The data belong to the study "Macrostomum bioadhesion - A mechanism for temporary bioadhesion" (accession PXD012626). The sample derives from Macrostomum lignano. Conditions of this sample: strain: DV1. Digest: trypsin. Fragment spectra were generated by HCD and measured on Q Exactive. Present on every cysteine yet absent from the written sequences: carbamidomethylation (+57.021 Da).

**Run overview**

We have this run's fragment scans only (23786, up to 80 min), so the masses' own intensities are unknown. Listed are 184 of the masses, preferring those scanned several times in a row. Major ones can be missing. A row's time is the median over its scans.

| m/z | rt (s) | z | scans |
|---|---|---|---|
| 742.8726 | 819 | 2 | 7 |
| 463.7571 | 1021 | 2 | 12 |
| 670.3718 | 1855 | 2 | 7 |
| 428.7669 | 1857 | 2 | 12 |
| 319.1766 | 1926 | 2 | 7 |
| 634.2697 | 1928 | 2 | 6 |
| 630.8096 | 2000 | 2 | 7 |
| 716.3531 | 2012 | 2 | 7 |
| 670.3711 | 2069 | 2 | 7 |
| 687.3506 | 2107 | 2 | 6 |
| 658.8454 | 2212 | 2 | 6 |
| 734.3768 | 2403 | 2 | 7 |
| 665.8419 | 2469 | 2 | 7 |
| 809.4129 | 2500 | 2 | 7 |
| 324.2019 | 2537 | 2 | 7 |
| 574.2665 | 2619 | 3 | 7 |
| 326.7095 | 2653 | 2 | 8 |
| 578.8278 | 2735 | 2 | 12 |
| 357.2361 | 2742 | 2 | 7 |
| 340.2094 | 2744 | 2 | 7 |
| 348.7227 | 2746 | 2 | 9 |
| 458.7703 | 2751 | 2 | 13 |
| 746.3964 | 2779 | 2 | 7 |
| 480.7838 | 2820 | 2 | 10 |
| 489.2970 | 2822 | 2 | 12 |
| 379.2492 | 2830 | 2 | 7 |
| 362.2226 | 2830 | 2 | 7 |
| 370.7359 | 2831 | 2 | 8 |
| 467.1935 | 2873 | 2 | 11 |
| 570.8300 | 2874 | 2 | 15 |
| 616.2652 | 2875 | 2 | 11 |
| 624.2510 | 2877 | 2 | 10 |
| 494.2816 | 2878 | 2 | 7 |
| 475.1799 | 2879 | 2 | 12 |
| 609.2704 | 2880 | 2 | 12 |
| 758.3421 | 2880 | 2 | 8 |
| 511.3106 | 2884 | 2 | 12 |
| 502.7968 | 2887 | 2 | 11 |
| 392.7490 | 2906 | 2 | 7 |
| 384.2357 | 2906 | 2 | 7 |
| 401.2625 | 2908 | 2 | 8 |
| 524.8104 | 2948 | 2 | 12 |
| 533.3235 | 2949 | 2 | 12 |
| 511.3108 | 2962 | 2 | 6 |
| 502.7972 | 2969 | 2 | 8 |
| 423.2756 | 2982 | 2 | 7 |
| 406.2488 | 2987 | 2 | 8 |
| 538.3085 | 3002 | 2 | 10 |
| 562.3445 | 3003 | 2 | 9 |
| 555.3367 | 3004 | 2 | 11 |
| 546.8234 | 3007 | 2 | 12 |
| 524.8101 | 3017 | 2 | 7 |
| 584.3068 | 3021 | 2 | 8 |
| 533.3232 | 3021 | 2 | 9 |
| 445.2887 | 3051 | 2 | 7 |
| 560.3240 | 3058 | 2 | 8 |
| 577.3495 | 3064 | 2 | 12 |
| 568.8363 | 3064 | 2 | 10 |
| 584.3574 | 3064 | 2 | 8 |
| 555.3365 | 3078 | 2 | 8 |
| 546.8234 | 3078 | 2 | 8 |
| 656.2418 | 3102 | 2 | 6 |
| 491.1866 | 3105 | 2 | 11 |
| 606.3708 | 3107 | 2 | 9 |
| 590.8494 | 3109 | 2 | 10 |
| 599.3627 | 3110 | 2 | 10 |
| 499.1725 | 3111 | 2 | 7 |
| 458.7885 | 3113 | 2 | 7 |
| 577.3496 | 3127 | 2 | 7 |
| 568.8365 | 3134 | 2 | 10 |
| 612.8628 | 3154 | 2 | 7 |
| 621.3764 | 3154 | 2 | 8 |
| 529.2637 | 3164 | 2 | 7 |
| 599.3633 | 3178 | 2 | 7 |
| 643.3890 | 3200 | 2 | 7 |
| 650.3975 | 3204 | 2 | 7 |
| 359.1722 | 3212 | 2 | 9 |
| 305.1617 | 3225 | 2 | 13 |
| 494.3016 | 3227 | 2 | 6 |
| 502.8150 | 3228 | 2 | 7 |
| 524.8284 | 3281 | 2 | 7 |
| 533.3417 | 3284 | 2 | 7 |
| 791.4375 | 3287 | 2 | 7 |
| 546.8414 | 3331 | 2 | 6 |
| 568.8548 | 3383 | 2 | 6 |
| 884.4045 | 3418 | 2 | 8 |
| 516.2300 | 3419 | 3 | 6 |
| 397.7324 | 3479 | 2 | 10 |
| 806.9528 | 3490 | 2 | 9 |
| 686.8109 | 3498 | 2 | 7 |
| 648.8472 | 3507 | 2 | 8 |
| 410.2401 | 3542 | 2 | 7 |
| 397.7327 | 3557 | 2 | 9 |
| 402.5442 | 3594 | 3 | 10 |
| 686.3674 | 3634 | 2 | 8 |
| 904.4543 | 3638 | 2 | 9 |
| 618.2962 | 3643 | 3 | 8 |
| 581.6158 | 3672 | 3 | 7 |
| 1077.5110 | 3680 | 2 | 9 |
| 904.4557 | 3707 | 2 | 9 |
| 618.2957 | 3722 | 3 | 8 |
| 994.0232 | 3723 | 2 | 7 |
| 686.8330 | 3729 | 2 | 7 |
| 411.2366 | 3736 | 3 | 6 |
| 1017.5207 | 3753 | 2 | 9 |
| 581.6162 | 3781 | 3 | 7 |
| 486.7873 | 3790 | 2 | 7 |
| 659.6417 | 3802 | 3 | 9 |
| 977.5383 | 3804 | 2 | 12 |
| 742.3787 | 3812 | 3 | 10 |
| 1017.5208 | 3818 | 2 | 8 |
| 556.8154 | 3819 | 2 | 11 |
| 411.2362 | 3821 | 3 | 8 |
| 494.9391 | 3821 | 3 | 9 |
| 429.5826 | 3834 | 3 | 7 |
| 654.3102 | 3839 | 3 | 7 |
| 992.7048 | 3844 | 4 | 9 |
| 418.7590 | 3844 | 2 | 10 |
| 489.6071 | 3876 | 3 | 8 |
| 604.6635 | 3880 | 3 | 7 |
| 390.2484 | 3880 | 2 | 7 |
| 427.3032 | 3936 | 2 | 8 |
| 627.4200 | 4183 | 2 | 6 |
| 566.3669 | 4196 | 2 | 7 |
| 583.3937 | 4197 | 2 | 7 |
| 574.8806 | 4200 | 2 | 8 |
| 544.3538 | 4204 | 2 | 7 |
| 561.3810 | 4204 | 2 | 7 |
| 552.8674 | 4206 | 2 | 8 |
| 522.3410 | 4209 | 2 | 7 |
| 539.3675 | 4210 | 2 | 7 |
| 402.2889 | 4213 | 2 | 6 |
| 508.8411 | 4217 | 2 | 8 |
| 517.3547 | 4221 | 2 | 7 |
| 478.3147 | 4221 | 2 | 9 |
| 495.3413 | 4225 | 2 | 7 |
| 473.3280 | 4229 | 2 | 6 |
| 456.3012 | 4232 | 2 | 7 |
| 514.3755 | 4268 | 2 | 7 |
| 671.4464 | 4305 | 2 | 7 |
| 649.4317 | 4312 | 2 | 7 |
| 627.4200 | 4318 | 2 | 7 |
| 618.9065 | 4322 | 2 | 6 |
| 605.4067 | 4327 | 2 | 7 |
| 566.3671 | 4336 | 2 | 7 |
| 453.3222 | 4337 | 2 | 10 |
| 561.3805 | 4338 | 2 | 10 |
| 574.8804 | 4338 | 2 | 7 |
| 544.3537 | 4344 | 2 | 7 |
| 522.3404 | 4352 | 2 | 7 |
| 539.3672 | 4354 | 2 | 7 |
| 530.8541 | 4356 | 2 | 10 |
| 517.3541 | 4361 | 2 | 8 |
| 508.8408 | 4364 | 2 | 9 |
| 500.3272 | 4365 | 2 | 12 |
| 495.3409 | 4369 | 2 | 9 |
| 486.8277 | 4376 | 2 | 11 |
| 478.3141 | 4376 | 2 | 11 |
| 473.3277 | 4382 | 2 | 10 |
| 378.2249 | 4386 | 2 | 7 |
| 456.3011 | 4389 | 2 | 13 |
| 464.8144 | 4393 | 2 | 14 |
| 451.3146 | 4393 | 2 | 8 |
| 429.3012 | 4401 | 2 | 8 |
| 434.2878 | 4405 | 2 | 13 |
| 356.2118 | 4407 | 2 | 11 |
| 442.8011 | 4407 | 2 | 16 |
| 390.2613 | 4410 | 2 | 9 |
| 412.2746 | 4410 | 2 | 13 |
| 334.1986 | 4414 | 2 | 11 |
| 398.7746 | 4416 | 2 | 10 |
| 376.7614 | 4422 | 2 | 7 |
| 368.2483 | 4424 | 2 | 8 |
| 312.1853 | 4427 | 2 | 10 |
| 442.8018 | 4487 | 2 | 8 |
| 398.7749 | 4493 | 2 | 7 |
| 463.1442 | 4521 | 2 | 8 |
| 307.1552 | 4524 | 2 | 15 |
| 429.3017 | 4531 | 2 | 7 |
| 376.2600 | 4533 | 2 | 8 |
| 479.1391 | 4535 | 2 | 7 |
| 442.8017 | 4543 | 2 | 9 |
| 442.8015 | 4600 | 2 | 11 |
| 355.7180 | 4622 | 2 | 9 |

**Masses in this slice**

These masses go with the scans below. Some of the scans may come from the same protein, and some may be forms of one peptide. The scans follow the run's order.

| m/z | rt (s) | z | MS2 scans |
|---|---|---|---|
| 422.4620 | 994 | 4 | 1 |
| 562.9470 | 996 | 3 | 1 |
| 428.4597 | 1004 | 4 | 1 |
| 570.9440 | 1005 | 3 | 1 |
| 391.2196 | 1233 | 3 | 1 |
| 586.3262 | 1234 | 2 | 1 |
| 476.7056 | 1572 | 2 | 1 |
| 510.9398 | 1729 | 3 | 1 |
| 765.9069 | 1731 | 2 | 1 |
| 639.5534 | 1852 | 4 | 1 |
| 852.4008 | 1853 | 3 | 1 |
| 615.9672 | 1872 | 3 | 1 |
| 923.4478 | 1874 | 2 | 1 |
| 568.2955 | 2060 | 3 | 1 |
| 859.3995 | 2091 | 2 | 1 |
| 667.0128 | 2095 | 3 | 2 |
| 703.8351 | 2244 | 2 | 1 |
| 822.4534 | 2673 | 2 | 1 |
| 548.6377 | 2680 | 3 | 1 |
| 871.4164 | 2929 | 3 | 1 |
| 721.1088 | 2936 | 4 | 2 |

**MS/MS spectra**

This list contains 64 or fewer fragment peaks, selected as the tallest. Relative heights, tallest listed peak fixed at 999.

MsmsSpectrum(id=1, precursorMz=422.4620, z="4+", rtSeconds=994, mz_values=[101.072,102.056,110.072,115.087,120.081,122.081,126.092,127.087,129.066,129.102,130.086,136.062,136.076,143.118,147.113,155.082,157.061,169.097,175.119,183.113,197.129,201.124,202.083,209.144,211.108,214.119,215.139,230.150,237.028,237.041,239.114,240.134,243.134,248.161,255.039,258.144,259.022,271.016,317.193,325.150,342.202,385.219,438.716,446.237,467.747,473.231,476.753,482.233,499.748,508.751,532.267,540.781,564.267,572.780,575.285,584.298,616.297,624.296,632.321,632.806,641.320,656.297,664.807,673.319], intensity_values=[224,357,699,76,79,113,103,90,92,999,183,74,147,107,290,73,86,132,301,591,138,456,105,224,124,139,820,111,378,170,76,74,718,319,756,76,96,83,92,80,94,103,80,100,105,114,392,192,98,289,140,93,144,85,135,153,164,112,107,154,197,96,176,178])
Peak identities: 147.113 y1 +K | 248.161 y2 +T | 385.219 y3 +H | 473.231 y7²⁺ | 508.751 y8²⁺ +A | 572.780 y9²⁺ +Q | 616.297 y10²⁺ +S | 673.319 y11²⁺ +N | 482.233 y12³⁺ +V | 243.134 b2 +LE | 342.202 b3 +V | 129.102 y1-H2O | 130.086 y1-NH3 | 230.150 y2-H2O | 476.753 y8-CH4SO²⁺ | 499.748 y8-H2O²⁺ | 540.781 y9-CH4SO²⁺ | 564.267 y9-NH3²⁺ | 584.298 y10-CH4SO²⁺ | 641.320 y11-CH4SO²⁺ | 664.807 y11-NH3²⁺ | 215.139 a2 | 101.072 imm Q | 102.056 imm E | 110.072 imm H
Rank 1: LEVNSQAM[Oxidation]REQHTK
ID confidence: confident, 99%
Other possibilities: nothing close
Source protein: Paramyosin (A0A1I8I3Y4)

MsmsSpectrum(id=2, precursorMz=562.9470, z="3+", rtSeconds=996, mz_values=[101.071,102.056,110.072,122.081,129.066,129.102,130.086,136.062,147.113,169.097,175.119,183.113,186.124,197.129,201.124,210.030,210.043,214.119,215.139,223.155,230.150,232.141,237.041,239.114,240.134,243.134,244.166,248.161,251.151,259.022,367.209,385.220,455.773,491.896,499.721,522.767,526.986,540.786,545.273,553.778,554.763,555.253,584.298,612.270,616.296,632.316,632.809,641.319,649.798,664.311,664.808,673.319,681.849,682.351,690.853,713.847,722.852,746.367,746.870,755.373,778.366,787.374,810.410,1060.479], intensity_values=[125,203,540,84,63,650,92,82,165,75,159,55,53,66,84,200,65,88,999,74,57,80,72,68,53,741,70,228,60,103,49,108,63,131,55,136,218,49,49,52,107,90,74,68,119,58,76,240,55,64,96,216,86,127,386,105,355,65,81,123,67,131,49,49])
Same neutral mass as scan 1, in a different charge state and at about the same time. Recurring here: that scan's b2, y1, y2, y3, y10²⁺ and y11²⁺.
Peak identities: 147.113 y1 +K | 248.161 y2 +T | 385.220 y3 +H | 616.296 y10²⁺ | 673.319 y11²⁺ +N | 722.852 y12²⁺ +V | 787.374 y13²⁺ +E | 243.134 b2 +LE | 129.102 y1-H2O | 130.086 y1-NH3 | 230.150 y2-H2O | 367.209 y3-H2O | 584.298 y10-CH4SO²⁺ | 641.319 y11-CH4SO²⁺ | 664.311 y11-H2O²⁺ | 664.808 y11-NH3²⁺ | 690.853 y12-CH4SO²⁺ | 713.847 y12-H2O²⁺ | 755.373 y13-CH4SO²⁺ | 778.366 y13-H2O²⁺ | 215.139 a2 | 186.124 internal VN-CO | 214.119 internal VN | 239.114 internal HT | 101.071 imm Q | 102.056 imm E | 110.072 imm H
Rank 1: LEVNSQAM[Oxidation]REQHTK
ID confidence: confident, 99%
Other possibilities: nothing close
Source protein: Paramyosin (A0A1I8I3Y4)

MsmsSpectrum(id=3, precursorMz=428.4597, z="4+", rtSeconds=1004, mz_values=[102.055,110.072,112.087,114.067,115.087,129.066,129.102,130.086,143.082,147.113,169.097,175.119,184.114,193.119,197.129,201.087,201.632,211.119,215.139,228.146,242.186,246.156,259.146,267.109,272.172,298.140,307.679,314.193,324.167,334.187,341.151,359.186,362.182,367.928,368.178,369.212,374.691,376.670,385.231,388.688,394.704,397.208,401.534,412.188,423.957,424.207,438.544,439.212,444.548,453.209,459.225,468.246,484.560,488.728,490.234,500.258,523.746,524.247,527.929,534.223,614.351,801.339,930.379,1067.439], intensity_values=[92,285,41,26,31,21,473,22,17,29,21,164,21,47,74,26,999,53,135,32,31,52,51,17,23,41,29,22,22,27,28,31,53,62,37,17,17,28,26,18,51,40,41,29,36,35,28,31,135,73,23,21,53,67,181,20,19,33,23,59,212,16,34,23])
Peak identities: 175.119 y1 +R | 201.632 y3²⁺ +AR | 259.146 y4²⁺ +D | 359.186 y6²⁺ +AE | 394.704 y7²⁺ +A | 459.225 y8²⁺ +E | 523.746 y9²⁺ +E | 401.534 y10³⁺ +R | 444.548 y11³⁺ +E | 490.234 y12³⁺ +H | 367.928 y12⁴⁺ | 527.929 y13³⁺ +L | 314.193 y2-NH3 | 385.231 y3-NH3 | 193.119 y3-NH3²⁺ | 500.258 y4-NH3 | 362.182 b3-H2O | 324.167 b5-H2O²⁺ | 388.688 b6-H2O²⁺ | 453.209 b7-H2O²⁺ | 488.728 b8-H2O²⁺ | 524.247 b9-H2O²⁺ | 102.055 a1 | 215.139 a2 | 423.957 precursor-H2O⁴⁺ | 424.207 precursor-NH3⁴⁺ | 115.087 internal AA-CO | 143.082 internal AA | 201.087 internal EA | 228.146 internal AR | 267.109 internal HE | 110.072 imm H | 112.087 imm R-NH3 | 368.178 y12⁴⁺ M+1
Rank 1: ELHEREEAAEDARR
ID confidence: confident, 99%
Other possibilities: nothing close
Source protein: Paramyosin (A0A1I8I3Y4)

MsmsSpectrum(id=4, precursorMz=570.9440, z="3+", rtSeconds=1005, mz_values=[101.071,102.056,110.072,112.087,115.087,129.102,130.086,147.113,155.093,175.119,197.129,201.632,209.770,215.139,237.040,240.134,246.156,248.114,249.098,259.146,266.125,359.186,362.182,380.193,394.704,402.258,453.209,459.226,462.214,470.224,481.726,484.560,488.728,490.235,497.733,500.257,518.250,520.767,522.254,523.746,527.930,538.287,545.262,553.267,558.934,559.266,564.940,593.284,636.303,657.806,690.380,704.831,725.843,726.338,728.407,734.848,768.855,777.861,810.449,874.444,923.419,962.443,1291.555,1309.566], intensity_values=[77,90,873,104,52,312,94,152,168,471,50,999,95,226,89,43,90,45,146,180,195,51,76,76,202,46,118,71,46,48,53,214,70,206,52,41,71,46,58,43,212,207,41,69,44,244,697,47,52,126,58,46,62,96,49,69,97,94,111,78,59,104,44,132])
The same neutral mass as scan 3, at another charge and at about the same time. Recurring here: that scan's y3²⁺, y4²⁺, y6²⁺, y7²⁺, y8²⁺, y9²⁺, y12³⁺ and y13³⁺.
Peak identities: 175.119 y1 +R | 402.258 y3 +AR | 201.632 y3²⁺ | 259.146 y4²⁺ +D | 359.186 y6²⁺ +AE | 394.704 y7²⁺ +A | 459.226 y8²⁺ +E | 523.746 y9²⁺ +E | 734.848 y12²⁺ +HER | 490.235 y12³⁺ | 527.930 y13³⁺ +L | 380.193 b3 +ELH | 923.419 b7 | 462.214 b7²⁺ | 497.733 b8²⁺ +A | 1309.566 b11 +AED | 768.855 b13²⁺ +AR | 500.257 y4-NH3 | 593.284 y10-NH3²⁺ | 657.806 y11-NH3²⁺ | 725.843 y12-H2O²⁺ | 726.338 y12-NH3²⁺ | 362.182 b3-H2O | 453.209 b7-H2O²⁺ | 488.728 b8-H2O²⁺ | 1291.555 b11-H2O | 102.056 a1 | 215.139 a2 | 564.940 precursor-H2O³⁺ | 110.072 imm H | 112.087 imm R-NH3
Rank 1: ELHEREEAAEDARR
ID confidence: confident, 99%
Other possibilities: nothing close
Source protein: Paramyosin (A0A1I8I3Y4)

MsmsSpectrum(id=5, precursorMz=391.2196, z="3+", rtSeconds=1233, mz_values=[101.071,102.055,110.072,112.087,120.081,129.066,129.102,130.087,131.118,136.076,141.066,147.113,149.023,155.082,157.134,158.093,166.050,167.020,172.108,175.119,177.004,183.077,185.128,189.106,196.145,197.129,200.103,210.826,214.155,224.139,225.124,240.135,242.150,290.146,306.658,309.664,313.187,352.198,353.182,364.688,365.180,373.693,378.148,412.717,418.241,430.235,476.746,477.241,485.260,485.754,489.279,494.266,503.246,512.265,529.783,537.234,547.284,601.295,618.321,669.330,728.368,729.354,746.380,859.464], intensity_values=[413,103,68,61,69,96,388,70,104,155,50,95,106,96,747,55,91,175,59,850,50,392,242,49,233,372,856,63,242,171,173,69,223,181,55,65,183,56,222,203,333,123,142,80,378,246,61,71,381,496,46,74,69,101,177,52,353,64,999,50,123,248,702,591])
Peak identities: 175.119 y1 +R | 290.146 y2 +D | 418.241 y3 +K | 547.284 y4 +E | 618.321 y5 +A | 309.664 y5²⁺ | 746.380 y6 +Q | 373.693 y6²⁺ | 859.464 y7 +L | 430.235 y7²⁺ | 494.266 y8²⁺ +Q | 529.783 y9²⁺ +A | 185.128 b2 +LA | 313.187 b3 +Q | 158.093 y1-NH3 | 601.295 y5-NH3 | 728.368 y6-H2O | 729.354 y6-NH3 | 364.688 y6-H2O²⁺ | 365.180 y6-NH3²⁺ | 485.260 y8-H2O²⁺ | 485.754 y8-NH3²⁺ | 157.134 a2 | 172.108 internal AQ-CO | 200.103 internal AQ | 214.155 internal QL-CO | 242.150 internal QL | 101.071 imm Q | 102.055 imm E | 112.087 imm R-NH3
Rank 1: LAQLQAEKDR
ID confidence: confident, 99%
Other possibilities: nothing close
Source protein: Paramyosin (A0A1I8I3Y4)

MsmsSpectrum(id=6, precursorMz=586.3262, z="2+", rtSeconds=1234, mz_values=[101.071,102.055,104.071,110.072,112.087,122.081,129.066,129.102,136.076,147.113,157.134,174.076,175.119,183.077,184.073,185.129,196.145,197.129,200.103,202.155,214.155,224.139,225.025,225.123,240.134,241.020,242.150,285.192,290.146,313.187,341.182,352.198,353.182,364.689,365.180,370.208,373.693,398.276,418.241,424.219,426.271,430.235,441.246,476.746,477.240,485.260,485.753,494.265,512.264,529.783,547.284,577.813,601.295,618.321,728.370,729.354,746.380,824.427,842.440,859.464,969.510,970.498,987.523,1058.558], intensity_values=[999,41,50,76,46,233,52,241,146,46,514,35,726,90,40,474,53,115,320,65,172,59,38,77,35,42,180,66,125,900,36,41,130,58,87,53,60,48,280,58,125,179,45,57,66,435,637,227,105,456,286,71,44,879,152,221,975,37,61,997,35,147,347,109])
The same neutral mass as scan 5, in a different charge state and at about the same time. Recurring here: that scan's y4, y5, y6, y6²⁺, y7, y7²⁺, y8²⁺ and y9²⁺.
Peak identities: 175.119 y1 +R | 290.146 y2 +D | 418.241 y3 +K | 547.284 y4 +E | 618.321 y5 +A | 746.380 y6 +Q | 373.693 y6²⁺ | 859.464 y7 +L | 430.235 y7²⁺ | 987.523 y8 +Q | 494.265 y8²⁺ | 1058.558 y9 +A | 529.783 y9²⁺ | 185.129 b2 +LA | 313.187 b3 +Q | 426.271 b4 +L | 601.295 y5-NH3 | 728.370 y6-H2O | 729.354 y6-NH3 | 364.689 y6-H2O²⁺ | 365.180 y6-NH3²⁺ | 842.440 y7-NH3 | 969.510 y8-H2O | 970.498 y8-NH3 | 485.260 y8-H2O²⁺ | 485.753 y8-NH3²⁺ | 157.134 a2 | 285.192 a3 | 398.276 a4 | 577.813 precursor-NH3²⁺ | 200.103 internal AQ | 214.155 internal QL-CO | 242.150 internal QL | 370.208 internal QLQ | 441.246 internal AQLQ | 101.071 imm Q | 102.055 imm E | 112.087 imm R-NH3
Rank 1: LAQLQAEKDR
ID confidence: confident, 99%
Other possibilities: nothing close
Source protein: Paramyosin (A0A1I8I3Y4)

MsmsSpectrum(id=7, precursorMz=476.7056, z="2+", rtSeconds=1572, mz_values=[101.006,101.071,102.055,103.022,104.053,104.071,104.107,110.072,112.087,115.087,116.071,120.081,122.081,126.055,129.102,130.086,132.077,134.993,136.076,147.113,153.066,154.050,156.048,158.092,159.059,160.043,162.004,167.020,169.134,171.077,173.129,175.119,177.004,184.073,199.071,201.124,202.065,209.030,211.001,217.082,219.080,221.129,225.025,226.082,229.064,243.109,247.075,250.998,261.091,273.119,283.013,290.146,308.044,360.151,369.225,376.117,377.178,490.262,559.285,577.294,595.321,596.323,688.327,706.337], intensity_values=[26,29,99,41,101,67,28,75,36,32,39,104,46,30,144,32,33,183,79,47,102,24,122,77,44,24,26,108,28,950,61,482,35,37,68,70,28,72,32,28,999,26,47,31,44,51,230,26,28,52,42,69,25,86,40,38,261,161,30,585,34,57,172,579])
Peak identities: 175.119 y1 +R | 290.146 y2 +D | 377.178 y3 +S | 490.262 y4 +L | 577.294 y5 +S | 706.337 y6 +E | 247.075 b2 +DM | 376.117 b3 +E | 158.092 y1-NH3 | 273.119 y2-NH3 | 360.151 y3-NH3 | 559.285 y5-H2O | 688.327 y6-H2O | 229.064 b2-H2O | 219.080 a2 | 173.129 internal SL-CO | 199.071 internal ES-H2O | 201.124 internal SL | 217.082 internal ES | 261.091 internal ME | 102.055 imm E | 104.053 imm M | 112.087 imm R-NH3
Rank 1: DMESLSDR
ID confidence: confident, 99%
Other possibilities: nothing close
Source protein: Paramyosin (A0A1I8I3Y4)

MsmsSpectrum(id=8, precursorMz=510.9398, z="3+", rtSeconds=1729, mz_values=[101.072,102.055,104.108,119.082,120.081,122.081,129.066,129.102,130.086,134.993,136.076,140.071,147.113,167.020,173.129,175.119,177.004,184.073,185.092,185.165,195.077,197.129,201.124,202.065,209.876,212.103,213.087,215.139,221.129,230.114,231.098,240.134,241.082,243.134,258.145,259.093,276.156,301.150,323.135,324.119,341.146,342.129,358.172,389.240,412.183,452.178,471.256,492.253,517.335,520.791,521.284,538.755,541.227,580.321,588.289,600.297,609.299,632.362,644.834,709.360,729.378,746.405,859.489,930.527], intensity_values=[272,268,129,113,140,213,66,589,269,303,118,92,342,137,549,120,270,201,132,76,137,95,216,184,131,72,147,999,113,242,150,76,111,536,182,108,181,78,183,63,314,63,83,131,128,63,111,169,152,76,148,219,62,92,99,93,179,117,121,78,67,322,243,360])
Peak identities: 147.113 y1 +K | 276.156 y2 +E | 389.240 y3 +L | 517.335 y4 +K | 632.362 y5 +D | 746.405 y6 +N | 859.489 y7 +L | 930.527 y8 +A | 580.321 y10²⁺ +TQ | 709.360 y12²⁺ +EE | 243.134 b2 +LE | 129.102 y1-H2O | 130.086 y1-NH3 | 258.145 y2-H2O | 729.378 y6-NH3 | 520.791 y9-H2O²⁺ | 521.284 y9-NH3²⁺ | 215.139 a2 | 301.150 internal TQA | 358.172 internal NDK | 471.256 internal LNDK | 101.072 imm Q | 102.055 imm E
Rank 1: LEETQALNDKLEK
ID confidence: confident, 99%
Other possibilities: nothing close
Source protein: Paramyosin (A0A1I8I3Y4)

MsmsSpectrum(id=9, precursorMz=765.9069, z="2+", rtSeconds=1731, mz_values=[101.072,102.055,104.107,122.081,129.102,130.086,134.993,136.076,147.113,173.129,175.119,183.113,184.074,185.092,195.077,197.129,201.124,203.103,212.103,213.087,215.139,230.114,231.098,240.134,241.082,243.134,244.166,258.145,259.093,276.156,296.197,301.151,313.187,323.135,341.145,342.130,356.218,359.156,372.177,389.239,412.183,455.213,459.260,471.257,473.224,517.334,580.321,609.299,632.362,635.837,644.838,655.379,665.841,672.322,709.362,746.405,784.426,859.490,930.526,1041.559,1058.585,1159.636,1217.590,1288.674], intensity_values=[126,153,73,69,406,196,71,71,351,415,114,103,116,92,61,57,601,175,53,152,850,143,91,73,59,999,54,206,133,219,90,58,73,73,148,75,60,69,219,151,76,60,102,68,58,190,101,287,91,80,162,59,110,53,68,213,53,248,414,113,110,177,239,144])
Same neutral mass as scan 8, in a different charge state and at about the same time. Shared peaks include scan 8's y3, y4, y5, y6, y7, y8, y10²⁺ and y12²⁺.
Peak identities: 147.113 y1 +K | 276.156 y2 +E | 389.239 y3 +L | 517.334 y4 +K | 632.362 y5 +D | 746.405 y6 +N | 859.490 y7 +L | 930.526 y8 +A | 1058.585 y9 +Q | 1159.636 y10 +T | 580.321 y10²⁺ | 1288.674 y11 +E | 644.838 y11²⁺ | 709.362 y12²⁺ +E | 243.134 b2 +LE | 372.177 b3 +E | 473.224 b4 +T | 672.322 b6 +QA | 129.102 y1-H2O | 130.086 y1-NH3 | 258.145 y2-H2O | 1041.559 y9-NH3 | 635.837 y11-H2O²⁺ | 455.213 b4-H2O | 215.139 a2 | 203.103 internal ET-CO | 212.103 internal TQ-H2O | 213.087 internal ET-H2O | 230.114 internal TQ | 231.098 internal ET | 241.082 internal EE-H2O | 259.093 internal EE | 301.151 internal TQA | 313.187 internal QAL | 341.145 internal ETQ-H2O | 359.156 internal ETQ | 471.257 internal LNDK | 101.072 imm Q | 102.055 imm E
Rank 1: LEETQALNDKLEK
ID confidence: confident, 99%
Other possibilities: nothing close
Source protein: Paramyosin (A0A1I8I3Y4)

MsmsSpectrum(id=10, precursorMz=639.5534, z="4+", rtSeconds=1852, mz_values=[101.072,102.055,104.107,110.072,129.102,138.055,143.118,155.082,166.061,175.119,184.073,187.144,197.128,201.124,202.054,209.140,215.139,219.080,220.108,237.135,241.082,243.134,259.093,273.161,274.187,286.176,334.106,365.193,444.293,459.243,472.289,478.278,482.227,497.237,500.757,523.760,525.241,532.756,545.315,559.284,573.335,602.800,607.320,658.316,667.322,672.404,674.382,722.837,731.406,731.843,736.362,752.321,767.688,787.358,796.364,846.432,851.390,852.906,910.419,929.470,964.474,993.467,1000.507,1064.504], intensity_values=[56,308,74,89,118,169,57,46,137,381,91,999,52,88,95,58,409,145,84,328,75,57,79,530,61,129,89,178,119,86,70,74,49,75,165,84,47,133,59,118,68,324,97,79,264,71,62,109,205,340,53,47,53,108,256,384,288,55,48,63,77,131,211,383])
Peak identities: 175.119 y1 +R | 545.315 y4 +VRD | 273.161 y4²⁺ | 459.243 y7²⁺ +KED | 523.760 y8²⁺ +E | 559.284 y9²⁺ +A | 602.800 y10²⁺ +S | 667.322 y11²⁺ +E | 731.843 y12²⁺ +E | 796.364 y13²⁺ +E | 852.906 y14²⁺ +L | 910.419 y15²⁺ +D | 237.135 b2 +VH | 365.193 b3 +Q | 478.278 b4 +L | 607.320 b5 +E | 736.362 b6 +E | 851.390 b7 +D | 964.474 b8 +L | 658.316 y11-H2O²⁺ | 722.837 y12-H2O²⁺ | 787.358 y13-H2O²⁺ | 209.140 a2 | 215.139 internal LE-CO | 241.082 internal EE-H2O | 243.134 internal LE | 259.093 internal EE | 101.072 imm Q | 102.055 imm E | 110.072 imm H
Rank 1: VHQLEEDLEEESAEKEDVRDR
ID confidence: confident, 99%
Other possibilities: nothing close
Source protein: Paramyosin (A0A1I8I3Y4)

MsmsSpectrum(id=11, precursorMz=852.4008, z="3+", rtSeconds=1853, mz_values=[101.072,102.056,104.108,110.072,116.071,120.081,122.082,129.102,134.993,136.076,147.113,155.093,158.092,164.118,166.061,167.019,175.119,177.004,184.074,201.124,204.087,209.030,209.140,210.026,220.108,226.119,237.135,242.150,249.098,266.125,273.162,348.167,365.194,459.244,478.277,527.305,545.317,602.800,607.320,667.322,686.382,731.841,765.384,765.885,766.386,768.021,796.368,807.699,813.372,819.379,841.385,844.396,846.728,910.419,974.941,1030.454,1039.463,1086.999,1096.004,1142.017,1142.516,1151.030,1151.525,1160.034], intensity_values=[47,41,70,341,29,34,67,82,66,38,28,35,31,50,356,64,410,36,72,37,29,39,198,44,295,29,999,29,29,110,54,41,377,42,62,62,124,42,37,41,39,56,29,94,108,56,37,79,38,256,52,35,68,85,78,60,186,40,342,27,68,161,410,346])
The same neutral mass as scan 10, at another charge and at about the same time. The peaks in common include scan 10's y4, y4²⁺, y7²⁺, y10²⁺, y11²⁺, y12²⁺, y13²⁺ and y15²⁺.
Peak identities: 175.119 y1 +R | 545.317 y4 +VRD | 273.162 y4²⁺ | 459.244 y7²⁺ +KED | 602.800 y10²⁺ +SAE | 667.322 y11²⁺ +E | 731.841 y12²⁺ +E | 796.368 y13²⁺ +E | 910.419 y15²⁺ +DL | 974.941 y16²⁺ +E | 1039.463 y17²⁺ +E | 1096.004 y18²⁺ +L | 1160.034 y19²⁺ +Q | 819.379 y20³⁺ +H | 237.135 b2 +VH | 365.194 b3 +Q | 478.277 b4 +L | 607.320 b5 +E | 158.092 y1-NH3 | 527.305 y4-H2O | 844.396 y14-NH3²⁺ | 1030.454 y17-H2O²⁺ | 1086.999 y18-H2O²⁺ | 1151.030 y19-H2O²⁺ | 1151.525 y19-NH3²⁺ | 348.167 b3-NH3 | 209.140 a2 | 846.728 precursor-NH3³⁺ | 242.150 internal QL | 266.125 internal HQ | 101.072 imm Q | 102.056 imm E | 110.072 imm H
Rank 1: VHQLEEDLEEESAEKEDVRDR
ID confidence: confident, 99%
Other possibilities: nothing close
Source protein: Paramyosin (A0A1I8I3Y4)

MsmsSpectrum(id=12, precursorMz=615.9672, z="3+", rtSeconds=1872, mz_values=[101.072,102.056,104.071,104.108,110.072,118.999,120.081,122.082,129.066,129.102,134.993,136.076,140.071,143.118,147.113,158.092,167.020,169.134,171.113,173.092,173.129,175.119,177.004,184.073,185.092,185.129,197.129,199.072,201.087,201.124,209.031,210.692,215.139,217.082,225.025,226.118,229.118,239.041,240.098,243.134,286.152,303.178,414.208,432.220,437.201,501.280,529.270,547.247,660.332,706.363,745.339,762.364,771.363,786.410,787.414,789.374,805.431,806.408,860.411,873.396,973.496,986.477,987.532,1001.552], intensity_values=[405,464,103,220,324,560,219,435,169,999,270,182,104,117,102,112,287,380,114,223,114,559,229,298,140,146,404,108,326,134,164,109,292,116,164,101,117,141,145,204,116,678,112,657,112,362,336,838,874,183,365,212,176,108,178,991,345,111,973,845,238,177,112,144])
Peak identities: 175.119 y1 +R | 303.178 y2 +Q | 432.220 y3 +E | 547.247 y4 +D | 660.332 y5 +L | 789.374 y6 +E | 860.411 y7 +A | 973.496 y8 +L | 745.339 b7 | 873.396 b8 +Q | 437.201 b8²⁺ | 986.477 b9 +L | 158.092 y1-NH3 | 286.152 y2-NH3 | 414.208 y3-H2O | 771.363 y6-H2O | 173.092 internal AE-CO | 185.129 internal LA | 199.072 internal SE-H2O | 201.087 internal AE | 201.124 internal LD-CO | 215.139 internal EL-CO | 217.082 internal SE | 229.118 internal LD | 243.134 internal EL | 101.072 imm Q | 102.056 imm E
Rank 1: KVGEDSEQLAELDEQR
ID confidence: confident, 99%
Other possibilities: nothing close
Source protein: Paramyosin (A0A1I8I3Y4)

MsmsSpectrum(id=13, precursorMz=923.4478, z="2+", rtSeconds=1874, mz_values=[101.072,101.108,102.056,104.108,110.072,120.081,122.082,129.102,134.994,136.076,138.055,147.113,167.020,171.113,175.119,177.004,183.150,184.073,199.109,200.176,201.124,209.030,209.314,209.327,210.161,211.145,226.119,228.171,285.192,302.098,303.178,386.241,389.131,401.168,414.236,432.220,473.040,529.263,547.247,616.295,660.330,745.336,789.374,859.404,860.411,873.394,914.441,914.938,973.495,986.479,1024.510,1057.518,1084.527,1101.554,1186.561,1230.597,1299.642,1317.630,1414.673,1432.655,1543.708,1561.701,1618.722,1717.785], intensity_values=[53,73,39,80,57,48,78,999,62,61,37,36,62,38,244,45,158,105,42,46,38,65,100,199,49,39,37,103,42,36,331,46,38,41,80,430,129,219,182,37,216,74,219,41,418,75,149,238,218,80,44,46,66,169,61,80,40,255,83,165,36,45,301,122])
Same neutral mass as scan 12, at another charge and at about the same time. Shared peaks include scan 12's y1, y2, y3, y4, y5, y6, y7 and y8.
Peak identities: 175.119 y1 +R | 303.178 y2 +Q | 432.220 y3 +E | 547.247 y4 +D | 660.330 y5 +L | 789.374 y6 +E | 860.411 y7 +A | 973.495 y8 +L | 1101.554 y9 +Q | 1230.597 y10 +E | 1317.630 y11 +S | 1432.655 y12 +D | 1561.701 y13 +E | 1618.722 y14 +G | 1717.785 y15 +V | 859.404 y15²⁺ | 228.171 b2 +KV | 285.192 b3 +G | 414.236 b4 +E | 529.263 b5 +D | 616.295 b6 +S | 745.336 b7 +E | 873.394 b8 +Q | 986.479 b9 +L | 1057.518 b10 +A | 1186.561 b11 +E | 1299.642 b12 +L | 1414.673 b13 +D | 1543.708 b14 +E | 1084.527 y9-NH3 | 210.161 b2-H2O | 211.145 b2-NH3 | 101.108 a1 | 200.176 a2 | 386.241 a4 | 914.441 precursor-H2O²⁺ | 914.938 precursor-NH3²⁺ | 302.098 internal GED | 389.131 internal GEDS | 401.168 internal VGED | 101.072 imm Q | 102.056 imm E
Rank 1: KVGEDSEQLAELDEQR
ID confidence: confident, 99%
Other possibilities: nothing close
Source protein: Paramyosin (A0A1I8I3Y4)

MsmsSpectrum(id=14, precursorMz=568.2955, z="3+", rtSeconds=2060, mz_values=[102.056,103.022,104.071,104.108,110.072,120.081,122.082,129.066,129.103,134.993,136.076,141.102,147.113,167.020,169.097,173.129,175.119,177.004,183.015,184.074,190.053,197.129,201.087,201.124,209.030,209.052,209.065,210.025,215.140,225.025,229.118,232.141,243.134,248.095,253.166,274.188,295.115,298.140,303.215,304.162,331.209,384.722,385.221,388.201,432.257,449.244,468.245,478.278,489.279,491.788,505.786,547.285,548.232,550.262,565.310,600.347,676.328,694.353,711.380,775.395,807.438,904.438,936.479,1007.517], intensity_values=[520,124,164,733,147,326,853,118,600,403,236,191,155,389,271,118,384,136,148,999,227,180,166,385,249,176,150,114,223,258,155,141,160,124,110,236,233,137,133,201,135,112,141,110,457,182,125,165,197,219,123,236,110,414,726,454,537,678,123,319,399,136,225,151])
Peak identities: 147.113 y1 +K | 303.215 y2 +R | 432.257 y3 +E | 547.285 y4 +D | 676.328 y5 +E | 775.395 y6 +V | 388.201 y6²⁺ | 904.438 y7 +E | 129.103 y1-H2O | 468.245 b4-NH3 | 102.056 imm E
Rank 1: QLKDLEAEVEDERK via the M+1 peak
ID confidence: probable, 90%
Other possibilities: nothing close
Source protein: Paramyosin (A0A1I8I3Y4)

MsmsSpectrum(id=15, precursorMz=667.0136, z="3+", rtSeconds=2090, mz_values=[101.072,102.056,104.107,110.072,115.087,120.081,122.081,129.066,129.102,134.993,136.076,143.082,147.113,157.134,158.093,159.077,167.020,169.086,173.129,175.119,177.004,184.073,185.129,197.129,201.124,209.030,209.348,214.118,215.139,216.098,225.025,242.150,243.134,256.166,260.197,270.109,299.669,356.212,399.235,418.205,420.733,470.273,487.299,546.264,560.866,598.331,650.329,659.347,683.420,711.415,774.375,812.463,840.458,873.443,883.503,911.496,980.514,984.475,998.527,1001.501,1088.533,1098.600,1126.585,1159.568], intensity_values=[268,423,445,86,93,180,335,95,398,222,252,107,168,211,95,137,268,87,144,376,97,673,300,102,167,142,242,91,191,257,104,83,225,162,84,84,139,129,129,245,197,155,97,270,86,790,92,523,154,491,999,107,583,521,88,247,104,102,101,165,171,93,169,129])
Peak identities: 175.119 y1 +R | 418.205 y3 +NE | 546.264 y4 +Q | 659.347 y5 +L | 774.375 y6 +D | 873.443 y7 +V | 1001.501 y8 +Q | 1088.533 y9 +S | 1159.568 y10 +A | 399.235 b3 +RLE | 470.273 b4 +A | 598.331 b5 +Q | 299.669 b5²⁺ | 711.415 b6 +L | 356.212 b6²⁺ | 840.458 b7 +E | 420.733 b7²⁺ | 911.496 b8 +A | 998.527 b9 +S | 1126.585 b10 +Q | 158.093 y1-NH3 | 984.475 y8-NH3 | 980.514 b9-H2O | 683.420 a6 | 812.463 a7 | 883.503 a8 | 159.077 internal AS | 215.139 internal LE-CO | 216.098 internal SQ | 242.150 internal QL | 243.134 internal LE | 101.072 imm Q | 102.056 imm E
Rank 1: RLEAQLEASQVDLQNER
ID confidence: confident, 99%
Other possibilities: nothing close
Source protein: Paramyosin (A0A1I8I3Y4)

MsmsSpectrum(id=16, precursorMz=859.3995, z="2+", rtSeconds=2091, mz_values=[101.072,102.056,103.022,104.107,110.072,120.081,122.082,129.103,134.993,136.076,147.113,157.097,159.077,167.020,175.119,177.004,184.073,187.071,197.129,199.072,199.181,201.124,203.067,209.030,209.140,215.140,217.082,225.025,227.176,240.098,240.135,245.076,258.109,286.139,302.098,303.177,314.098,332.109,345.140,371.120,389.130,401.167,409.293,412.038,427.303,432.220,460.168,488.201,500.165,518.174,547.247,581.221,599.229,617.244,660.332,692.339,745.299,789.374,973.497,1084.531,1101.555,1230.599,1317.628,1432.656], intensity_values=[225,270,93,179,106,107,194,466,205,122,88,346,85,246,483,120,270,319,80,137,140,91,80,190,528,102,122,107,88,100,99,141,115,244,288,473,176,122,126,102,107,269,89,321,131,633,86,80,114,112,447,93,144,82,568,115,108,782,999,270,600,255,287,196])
Relative to scan 12, the neutral mass is about 128.10 Da lighter. Shared peaks include scan 12's y1, y2, y3, y4, y5, y6 and y8. Moved by the same mass: that scan's b7 to 617.244 (b6 here), b8 to 745.299 (b7 here).
Peak identities: 175.119 y1 +R | 303.177 y2 +Q | 432.220 y3 +E | 547.247 y4 +D | 660.332 y5 +L | 789.374 y6 +E | 973.497 y8 +LA | 1101.555 y9 +Q | 1230.599 y10 +E | 1317.628 y11 +S | 1432.656 y12 +D | 157.097 b2 +VG | 286.139 b3 +E | 401.167 b4 +D | 488.201 b5 +S | 617.244 b6 +E | 745.299 b7 +Q | 1084.531 y9-NH3 | 599.229 b6-H2O | 129.103 a2 | 159.077 internal GE-CO | 187.071 internal GE | 199.072 internal SE-H2O | 203.067 internal DS | 217.082 internal SE | 240.098 internal EQ-H2O | 245.076 internal ED | 258.109 internal EQ | 302.098 internal GED | 314.098 internal EDS-H2O | 332.109 internal EDS | 345.140 internal SEQ | 389.130 internal GEDS | 460.168 internal DSEQ | 101.072 imm Q | 102.056 imm E
Rank 1: VGEDSEQLAELDEQR
ID confidence: confident, 99%
Other possibilities: nothing close
Source protein: Paramyosin (A0A1I8I3Y4)

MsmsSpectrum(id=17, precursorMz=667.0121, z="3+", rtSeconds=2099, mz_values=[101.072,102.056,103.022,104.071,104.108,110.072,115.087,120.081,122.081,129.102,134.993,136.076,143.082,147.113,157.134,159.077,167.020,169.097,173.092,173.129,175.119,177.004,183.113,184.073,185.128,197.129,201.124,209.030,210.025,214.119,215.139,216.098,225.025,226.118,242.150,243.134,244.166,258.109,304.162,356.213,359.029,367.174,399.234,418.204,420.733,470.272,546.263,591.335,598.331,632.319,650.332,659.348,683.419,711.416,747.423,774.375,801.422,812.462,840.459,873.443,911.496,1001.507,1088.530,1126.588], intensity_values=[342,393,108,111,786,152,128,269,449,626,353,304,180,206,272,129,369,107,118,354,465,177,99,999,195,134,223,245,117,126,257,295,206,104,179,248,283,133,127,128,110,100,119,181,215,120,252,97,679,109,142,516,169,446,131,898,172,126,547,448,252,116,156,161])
The same precursor as scan 15 and at about the same time. Shared peaks include that scan's y1, y3, y4, y5, y6, y7, y8 and y9.
Peak identities: 175.119 y1 +R | 304.162 y2 +E | 418.204 y3 +N | 546.263 y4 +Q | 659.348 y5 +L | 774.375 y6 +D | 873.443 y7 +V | 1001.507 y8 +Q | 1088.530 y9 +S | 399.234 b3 +RLE | 470.272 b4 +A | 598.331 b5 +Q | 711.416 b6 +L | 356.213 b6²⁺ | 840.459 b7 +E | 420.733 b7²⁺ | 911.496 b8 +A | 1126.588 b10 +SQ | 683.419 a6 | 812.462 a7 | 101.072 imm Q | 102.056 imm E
Rank 1: RLEAQLEASQVDLQNER
ID confidence: confident, 99%
Other possibilities: nothing close
Source protein: Paramyosin (A0A1I8I3Y4)

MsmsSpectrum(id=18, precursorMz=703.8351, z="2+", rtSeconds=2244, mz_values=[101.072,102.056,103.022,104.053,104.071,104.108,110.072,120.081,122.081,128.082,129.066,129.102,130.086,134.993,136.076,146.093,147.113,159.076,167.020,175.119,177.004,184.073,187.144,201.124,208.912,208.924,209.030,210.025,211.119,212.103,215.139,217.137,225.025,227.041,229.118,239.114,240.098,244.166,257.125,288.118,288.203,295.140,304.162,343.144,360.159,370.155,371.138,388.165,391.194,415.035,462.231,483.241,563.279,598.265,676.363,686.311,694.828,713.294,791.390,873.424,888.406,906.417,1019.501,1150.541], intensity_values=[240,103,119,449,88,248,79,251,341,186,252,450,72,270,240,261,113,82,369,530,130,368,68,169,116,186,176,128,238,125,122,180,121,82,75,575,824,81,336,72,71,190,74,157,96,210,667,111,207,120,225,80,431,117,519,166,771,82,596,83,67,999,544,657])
Peak identities: 175.119 y1 +R | 304.162 y2 +E | 391.194 y3 +S | 462.231 y4 +A | 563.279 y5 +T | 676.363 y6 +L | 791.390 y7 +D | 906.417 y8 +D | 1019.501 y9 +L | 1150.541 y10 +M | 257.125 b2 +QQ | 388.165 b3 +M | 888.406 y8-H2O | 239.114 b2-H2O | 240.098 b2-NH3 | 370.155 b3-H2O | 371.138 b3-NH3 | 483.241 b4-H2O | 598.265 b5-H2O | 713.294 b6-H2O | 101.072 a1 | 694.828 precursor-H2O²⁺ | 159.076 internal AS | 187.144 internal LT-CO | 201.124 internal LD-CO | 215.139 internal LT | 229.118 internal LD | 288.118 internal ASE | 360.159 internal MLD | 102.056 imm E | 104.053 imm M
Rank 1: QQMLDDLTASER
ID confidence: confident, 99%
Other possibilities: nothing close
Source protein: Paramyosin (A0A1I8I3Y4)

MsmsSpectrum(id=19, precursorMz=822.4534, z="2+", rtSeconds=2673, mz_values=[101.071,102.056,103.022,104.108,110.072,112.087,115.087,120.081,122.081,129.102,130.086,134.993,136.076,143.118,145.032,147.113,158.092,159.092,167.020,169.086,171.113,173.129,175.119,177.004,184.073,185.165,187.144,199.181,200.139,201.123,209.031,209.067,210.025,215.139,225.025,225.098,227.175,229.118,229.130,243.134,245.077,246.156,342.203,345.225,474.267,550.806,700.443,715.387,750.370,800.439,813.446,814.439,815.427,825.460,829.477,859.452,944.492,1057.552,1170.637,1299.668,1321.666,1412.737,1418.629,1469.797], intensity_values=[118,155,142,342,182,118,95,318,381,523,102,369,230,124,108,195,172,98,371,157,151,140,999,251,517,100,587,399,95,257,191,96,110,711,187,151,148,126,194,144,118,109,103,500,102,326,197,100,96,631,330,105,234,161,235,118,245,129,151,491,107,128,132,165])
Peak identities: 175.119 y1 +R | 246.156 y2 +A | 345.225 y3 +V | 474.267 y4 +E | 700.443 y6 +LL | 829.477 y7 +E | 550.806 y9²⁺ +RD | 715.387 y12²⁺ +LSE | 215.139 b2 +TL | 815.427 b7 | 1057.552 b9 +EL | 1170.637 b10 +L | 1469.797 b13 +EVA | 158.092 y1-NH3 | 229.130 y2-NH3 | 1412.737 y12-NH3 | 187.144 a2 | 813.446 precursor-H2O²⁺ | 143.118 internal VA-CO | 171.113 internal VA | 173.129 internal LS-CO | 199.181 internal LL-CO | 201.123 internal LS | 227.175 internal LL | 229.118 internal EV | 243.134 internal EL | 245.077 internal DE | 342.203 internal LEV | 102.056 imm E | 112.087 imm R-NH3
Rank 1: TLLSERDELLEVAR
ID confidence: confident, 99%
Other possibilities: nothing close
Source protein: Paramyosin (A0A1I8I3Y4)

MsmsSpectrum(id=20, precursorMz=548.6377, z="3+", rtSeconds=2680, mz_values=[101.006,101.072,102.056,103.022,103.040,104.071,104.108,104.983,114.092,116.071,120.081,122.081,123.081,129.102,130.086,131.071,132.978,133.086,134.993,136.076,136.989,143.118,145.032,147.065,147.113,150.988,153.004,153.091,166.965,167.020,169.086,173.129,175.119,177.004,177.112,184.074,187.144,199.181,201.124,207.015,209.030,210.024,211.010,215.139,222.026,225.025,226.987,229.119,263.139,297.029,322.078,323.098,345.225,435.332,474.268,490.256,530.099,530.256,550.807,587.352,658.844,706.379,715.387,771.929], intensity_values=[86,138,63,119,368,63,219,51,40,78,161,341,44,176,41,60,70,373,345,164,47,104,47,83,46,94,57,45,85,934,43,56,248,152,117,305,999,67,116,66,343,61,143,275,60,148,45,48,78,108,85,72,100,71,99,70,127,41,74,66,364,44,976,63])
Same neutral mass as scan 19, at another charge and at about the same time. Shared peaks include that scan's b2, y1, y3, y4, y9²⁺ and y12²⁺.
Peak identities: 175.119 y1 +R | 345.225 y3 +VA | 474.268 y4 +E | 587.352 y5 +L | 550.807 y9²⁺ | 658.844 y11²⁺ +SE | 715.387 y12²⁺ +L | 771.929 y13²⁺ +L | 215.139 b2 +TL | 706.379 y12-H2O²⁺ | 187.144 a2 | 102.056 imm E
Rank 1: TLLSERDELLEVAR
ID confidence: confident, 99%
Other possibilities: nothing close
Source protein: Paramyosin (A0A1I8I3Y4)

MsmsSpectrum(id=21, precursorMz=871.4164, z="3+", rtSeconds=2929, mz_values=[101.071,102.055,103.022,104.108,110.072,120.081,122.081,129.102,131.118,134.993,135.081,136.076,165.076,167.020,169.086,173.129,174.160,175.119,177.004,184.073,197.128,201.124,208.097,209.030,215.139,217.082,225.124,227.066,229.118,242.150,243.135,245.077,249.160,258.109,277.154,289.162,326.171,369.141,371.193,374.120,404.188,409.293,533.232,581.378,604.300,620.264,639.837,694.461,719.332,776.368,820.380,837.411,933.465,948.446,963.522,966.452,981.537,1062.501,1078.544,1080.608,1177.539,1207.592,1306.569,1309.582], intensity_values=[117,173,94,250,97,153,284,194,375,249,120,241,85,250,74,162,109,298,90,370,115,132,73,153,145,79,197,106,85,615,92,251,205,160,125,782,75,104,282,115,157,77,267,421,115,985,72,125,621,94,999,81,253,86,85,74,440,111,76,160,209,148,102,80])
Peak identities: 175.119 y1 +R | 289.162 y2 +N | 404.188 y3 +D | 533.232 y4 +E | 620.264 y5 +S | 719.332 y6 +V | 820.380 y7 +T | 933.465 y8 +L | 1062.501 y9 +E | 1177.539 y10 +D | 1306.569 y11 +E | 242.150 b2 +LQ | 371.193 b3 +E | 963.522 b8 | 1078.544 b9 +D | 1207.592 b10 +E | 604.300 b10²⁺ | 225.124 b2-NH3 | 173.129 internal TV-CO | 197.128 internal LT-H2O | 201.124 internal TV | 215.139 internal LT | 217.082 internal SE | 227.066 internal DE-H2O | 229.118 internal LD | 243.135 internal EL | 245.077 internal DE | 258.109 internal QE | 374.120 internal EDE | 101.071 imm Q | 102.055 imm E | 110.072 imm H
Rank 1: LQELQTHLDEVEDELTVSEDNR
ID confidence: confident, 99%
Other possibilities: nothing close
Source protein: Paramyosin (A0A1I8I3Y4)
Another precursor seems to contribute: YLEEQVGDDIPPVLR [z=2] - 277.154 b2 | 581.378 y5 | 694.461 y6 | 981.537 y9 | 1080.608 y10

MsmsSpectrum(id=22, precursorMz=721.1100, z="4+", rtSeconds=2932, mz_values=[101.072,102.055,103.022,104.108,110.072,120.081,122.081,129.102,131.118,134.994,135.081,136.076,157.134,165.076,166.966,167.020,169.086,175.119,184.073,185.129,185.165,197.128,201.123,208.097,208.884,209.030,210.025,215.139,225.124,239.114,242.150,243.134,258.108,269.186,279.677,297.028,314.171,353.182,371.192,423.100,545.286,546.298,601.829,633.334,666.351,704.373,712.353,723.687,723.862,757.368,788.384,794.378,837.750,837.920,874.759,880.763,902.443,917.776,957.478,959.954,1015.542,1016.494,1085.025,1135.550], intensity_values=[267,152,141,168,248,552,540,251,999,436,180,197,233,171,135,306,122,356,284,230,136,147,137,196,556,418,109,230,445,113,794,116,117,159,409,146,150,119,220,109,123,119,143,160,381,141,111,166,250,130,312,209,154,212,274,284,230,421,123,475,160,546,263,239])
Against scan 21, this peptide measures about 269.18 Da heavier. The peaks in common include scan 21's b2, b3 and y1.
Peak identities: 175.119 y1 +R | 279.677 y4²⁺ +NRL | 545.286 y9²⁺ | 601.829 y10²⁺ +L | 666.351 y11²⁺ +E | 723.862 y12²⁺ +D | 788.384 y13²⁺ +E | 837.920 y14²⁺ +V | 902.443 y15²⁺ +E | 959.954 y16²⁺ +D | 1016.494 y17²⁺ +L | 1085.025 y18²⁺ +H | 723.687 y18³⁺ | 1135.550 y19²⁺ +T | 757.368 y19³⁺ | 837.750 y21³⁺ +LQ | 880.763 y22³⁺ +E | 242.150 b2 +LQ | 371.192 b3 +E | 225.124 b2-NH3 | 353.182 b3-H2O | 101.072 imm Q | 102.055 imm E | 110.072 imm H
Rank 1: LQELQTHLDEVEDELTVSEDNRLR
ID confidence: confident, 99%
Other possibilities: nothing close
Source protein: Paramyosin (A0A1I8I3Y4)

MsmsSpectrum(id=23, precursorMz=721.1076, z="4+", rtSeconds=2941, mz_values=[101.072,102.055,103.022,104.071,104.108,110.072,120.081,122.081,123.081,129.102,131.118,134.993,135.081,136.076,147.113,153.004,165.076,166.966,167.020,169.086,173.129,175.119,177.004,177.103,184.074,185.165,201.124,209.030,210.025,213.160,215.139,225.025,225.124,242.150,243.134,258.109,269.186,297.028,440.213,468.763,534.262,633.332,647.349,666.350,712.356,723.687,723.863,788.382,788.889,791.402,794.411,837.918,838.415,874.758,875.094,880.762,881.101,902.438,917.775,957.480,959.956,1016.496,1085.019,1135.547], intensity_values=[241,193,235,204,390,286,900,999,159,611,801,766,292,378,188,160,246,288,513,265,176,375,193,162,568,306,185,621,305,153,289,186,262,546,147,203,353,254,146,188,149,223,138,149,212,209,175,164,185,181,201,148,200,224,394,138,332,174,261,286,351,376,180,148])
The same precursor as scan 22 and at about the same time. Recurring here: scan 22's y14²⁺, y15²⁺, y16²⁺, y17²⁺, y18²⁺, y18³⁺, y19²⁺ and y22³⁺.
Peak identities: 175.119 y1 +R | 666.350 y11²⁺ | 723.863 y12²⁺ +D | 788.382 y13²⁺ +E | 837.918 y14²⁺ +V | 902.438 y15²⁺ +E | 959.956 y16²⁺ +D | 1016.496 y17²⁺ +L | 1085.019 y18²⁺ +H | 723.687 y18³⁺ | 1135.547 y19²⁺ +T | 880.762 y22³⁺ +ELQ | 242.150 b2 +LQ | 225.124 b2-NH3 | 101.072 imm Q | 102.055 imm E | 110.072 imm H | 788.889 y13²⁺ M+1 | 838.415 y14²⁺ M+1 | 881.101 y22³⁺ M+1
Rank 1: LQELQTHLDEVEDELTVSEDNRLR
ID confidence: probable, 90%
Other possibilities: nothing close
Source protein: Paramyosin (A0A1I8I3Y4)

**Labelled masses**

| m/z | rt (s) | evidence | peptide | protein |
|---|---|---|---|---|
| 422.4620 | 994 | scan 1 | LEVNSQAM[Oxidation]REQHTK | Paramyosin (A0A1I8I3Y4) |
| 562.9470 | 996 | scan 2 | LEVNSQAM[Oxidation]REQHTK | Paramyosin (A0A1I8I3Y4) |
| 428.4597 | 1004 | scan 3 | ELHEREEAAEDARR | Paramyosin (A0A1I8I3Y4) |
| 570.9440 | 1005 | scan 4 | ELHEREEAAEDARR | Paramyosin (A0A1I8I3Y4) |
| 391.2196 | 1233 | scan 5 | LAQLQAEKDR | Paramyosin (A0A1I8I3Y4) |
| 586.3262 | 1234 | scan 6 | LAQLQAEKDR | Paramyosin (A0A1I8I3Y4) |
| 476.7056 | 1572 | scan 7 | DMESLSDR | Paramyosin (A0A1I8I3Y4) |
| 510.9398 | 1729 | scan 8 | LEETQALNDKLEK | Paramyosin (A0A1I8I3Y4) |
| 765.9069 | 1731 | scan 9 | LEETQALNDKLEK | Paramyosin (A0A1I8I3Y4) |
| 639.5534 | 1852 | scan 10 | VHQLEEDLEEESAEKEDVRDR | Paramyosin (A0A1I8I3Y4) |
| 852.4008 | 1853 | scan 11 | VHQLEEDLEEESAEKEDVRDR | Paramyosin (A0A1I8I3Y4) |
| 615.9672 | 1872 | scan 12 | KVGEDSEQLAELDEQR | Paramyosin (A0A1I8I3Y4) |
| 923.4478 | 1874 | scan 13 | KVGEDSEQLAELDEQR | Paramyosin (A0A1I8I3Y4) |
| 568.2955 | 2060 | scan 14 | QLKDLEAEVEDERK via the M+1 peak | Paramyosin (A0A1I8I3Y4) |
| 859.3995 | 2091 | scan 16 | VGEDSEQLAELDEQR | Paramyosin (A0A1I8I3Y4) |
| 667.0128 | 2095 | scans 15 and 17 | RLEAQLEASQVDLQNER | Paramyosin (A0A1I8I3Y4) |
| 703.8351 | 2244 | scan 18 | QQMLDDLTASER | Paramyosin (A0A1I8I3Y4) |
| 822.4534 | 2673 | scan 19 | TLLSERDELLEVAR | Paramyosin (A0A1I8I3Y4) |
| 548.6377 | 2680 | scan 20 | TLLSERDELLEVAR | Paramyosin (A0A1I8I3Y4) |
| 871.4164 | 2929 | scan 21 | LQELQTHLDEVEDELTVSEDNR | Paramyosin (A0A1I8I3Y4) |
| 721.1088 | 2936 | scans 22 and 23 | LQELQTHLDEVEDELTVSEDNRLR | Paramyosin (A0A1I8I3Y4) |

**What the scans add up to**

- Scans 1, 2, 3, 4, 5, 6, 7, 8, 9, 10, 11, 12, 13, 14, 15, 16, 17, 18, 19, 20, 21, 22 and 23: 14 peptides of Paramyosin (A0A1I8I3Y4). These scans cover residues 2003-2018, 2032-2044, 2088-2097, 2115-2122, 2165-2216, 2221-2234, 2314-2325, 2329-2342, 2362-2382 and 2385-2401 of its 2605 residues.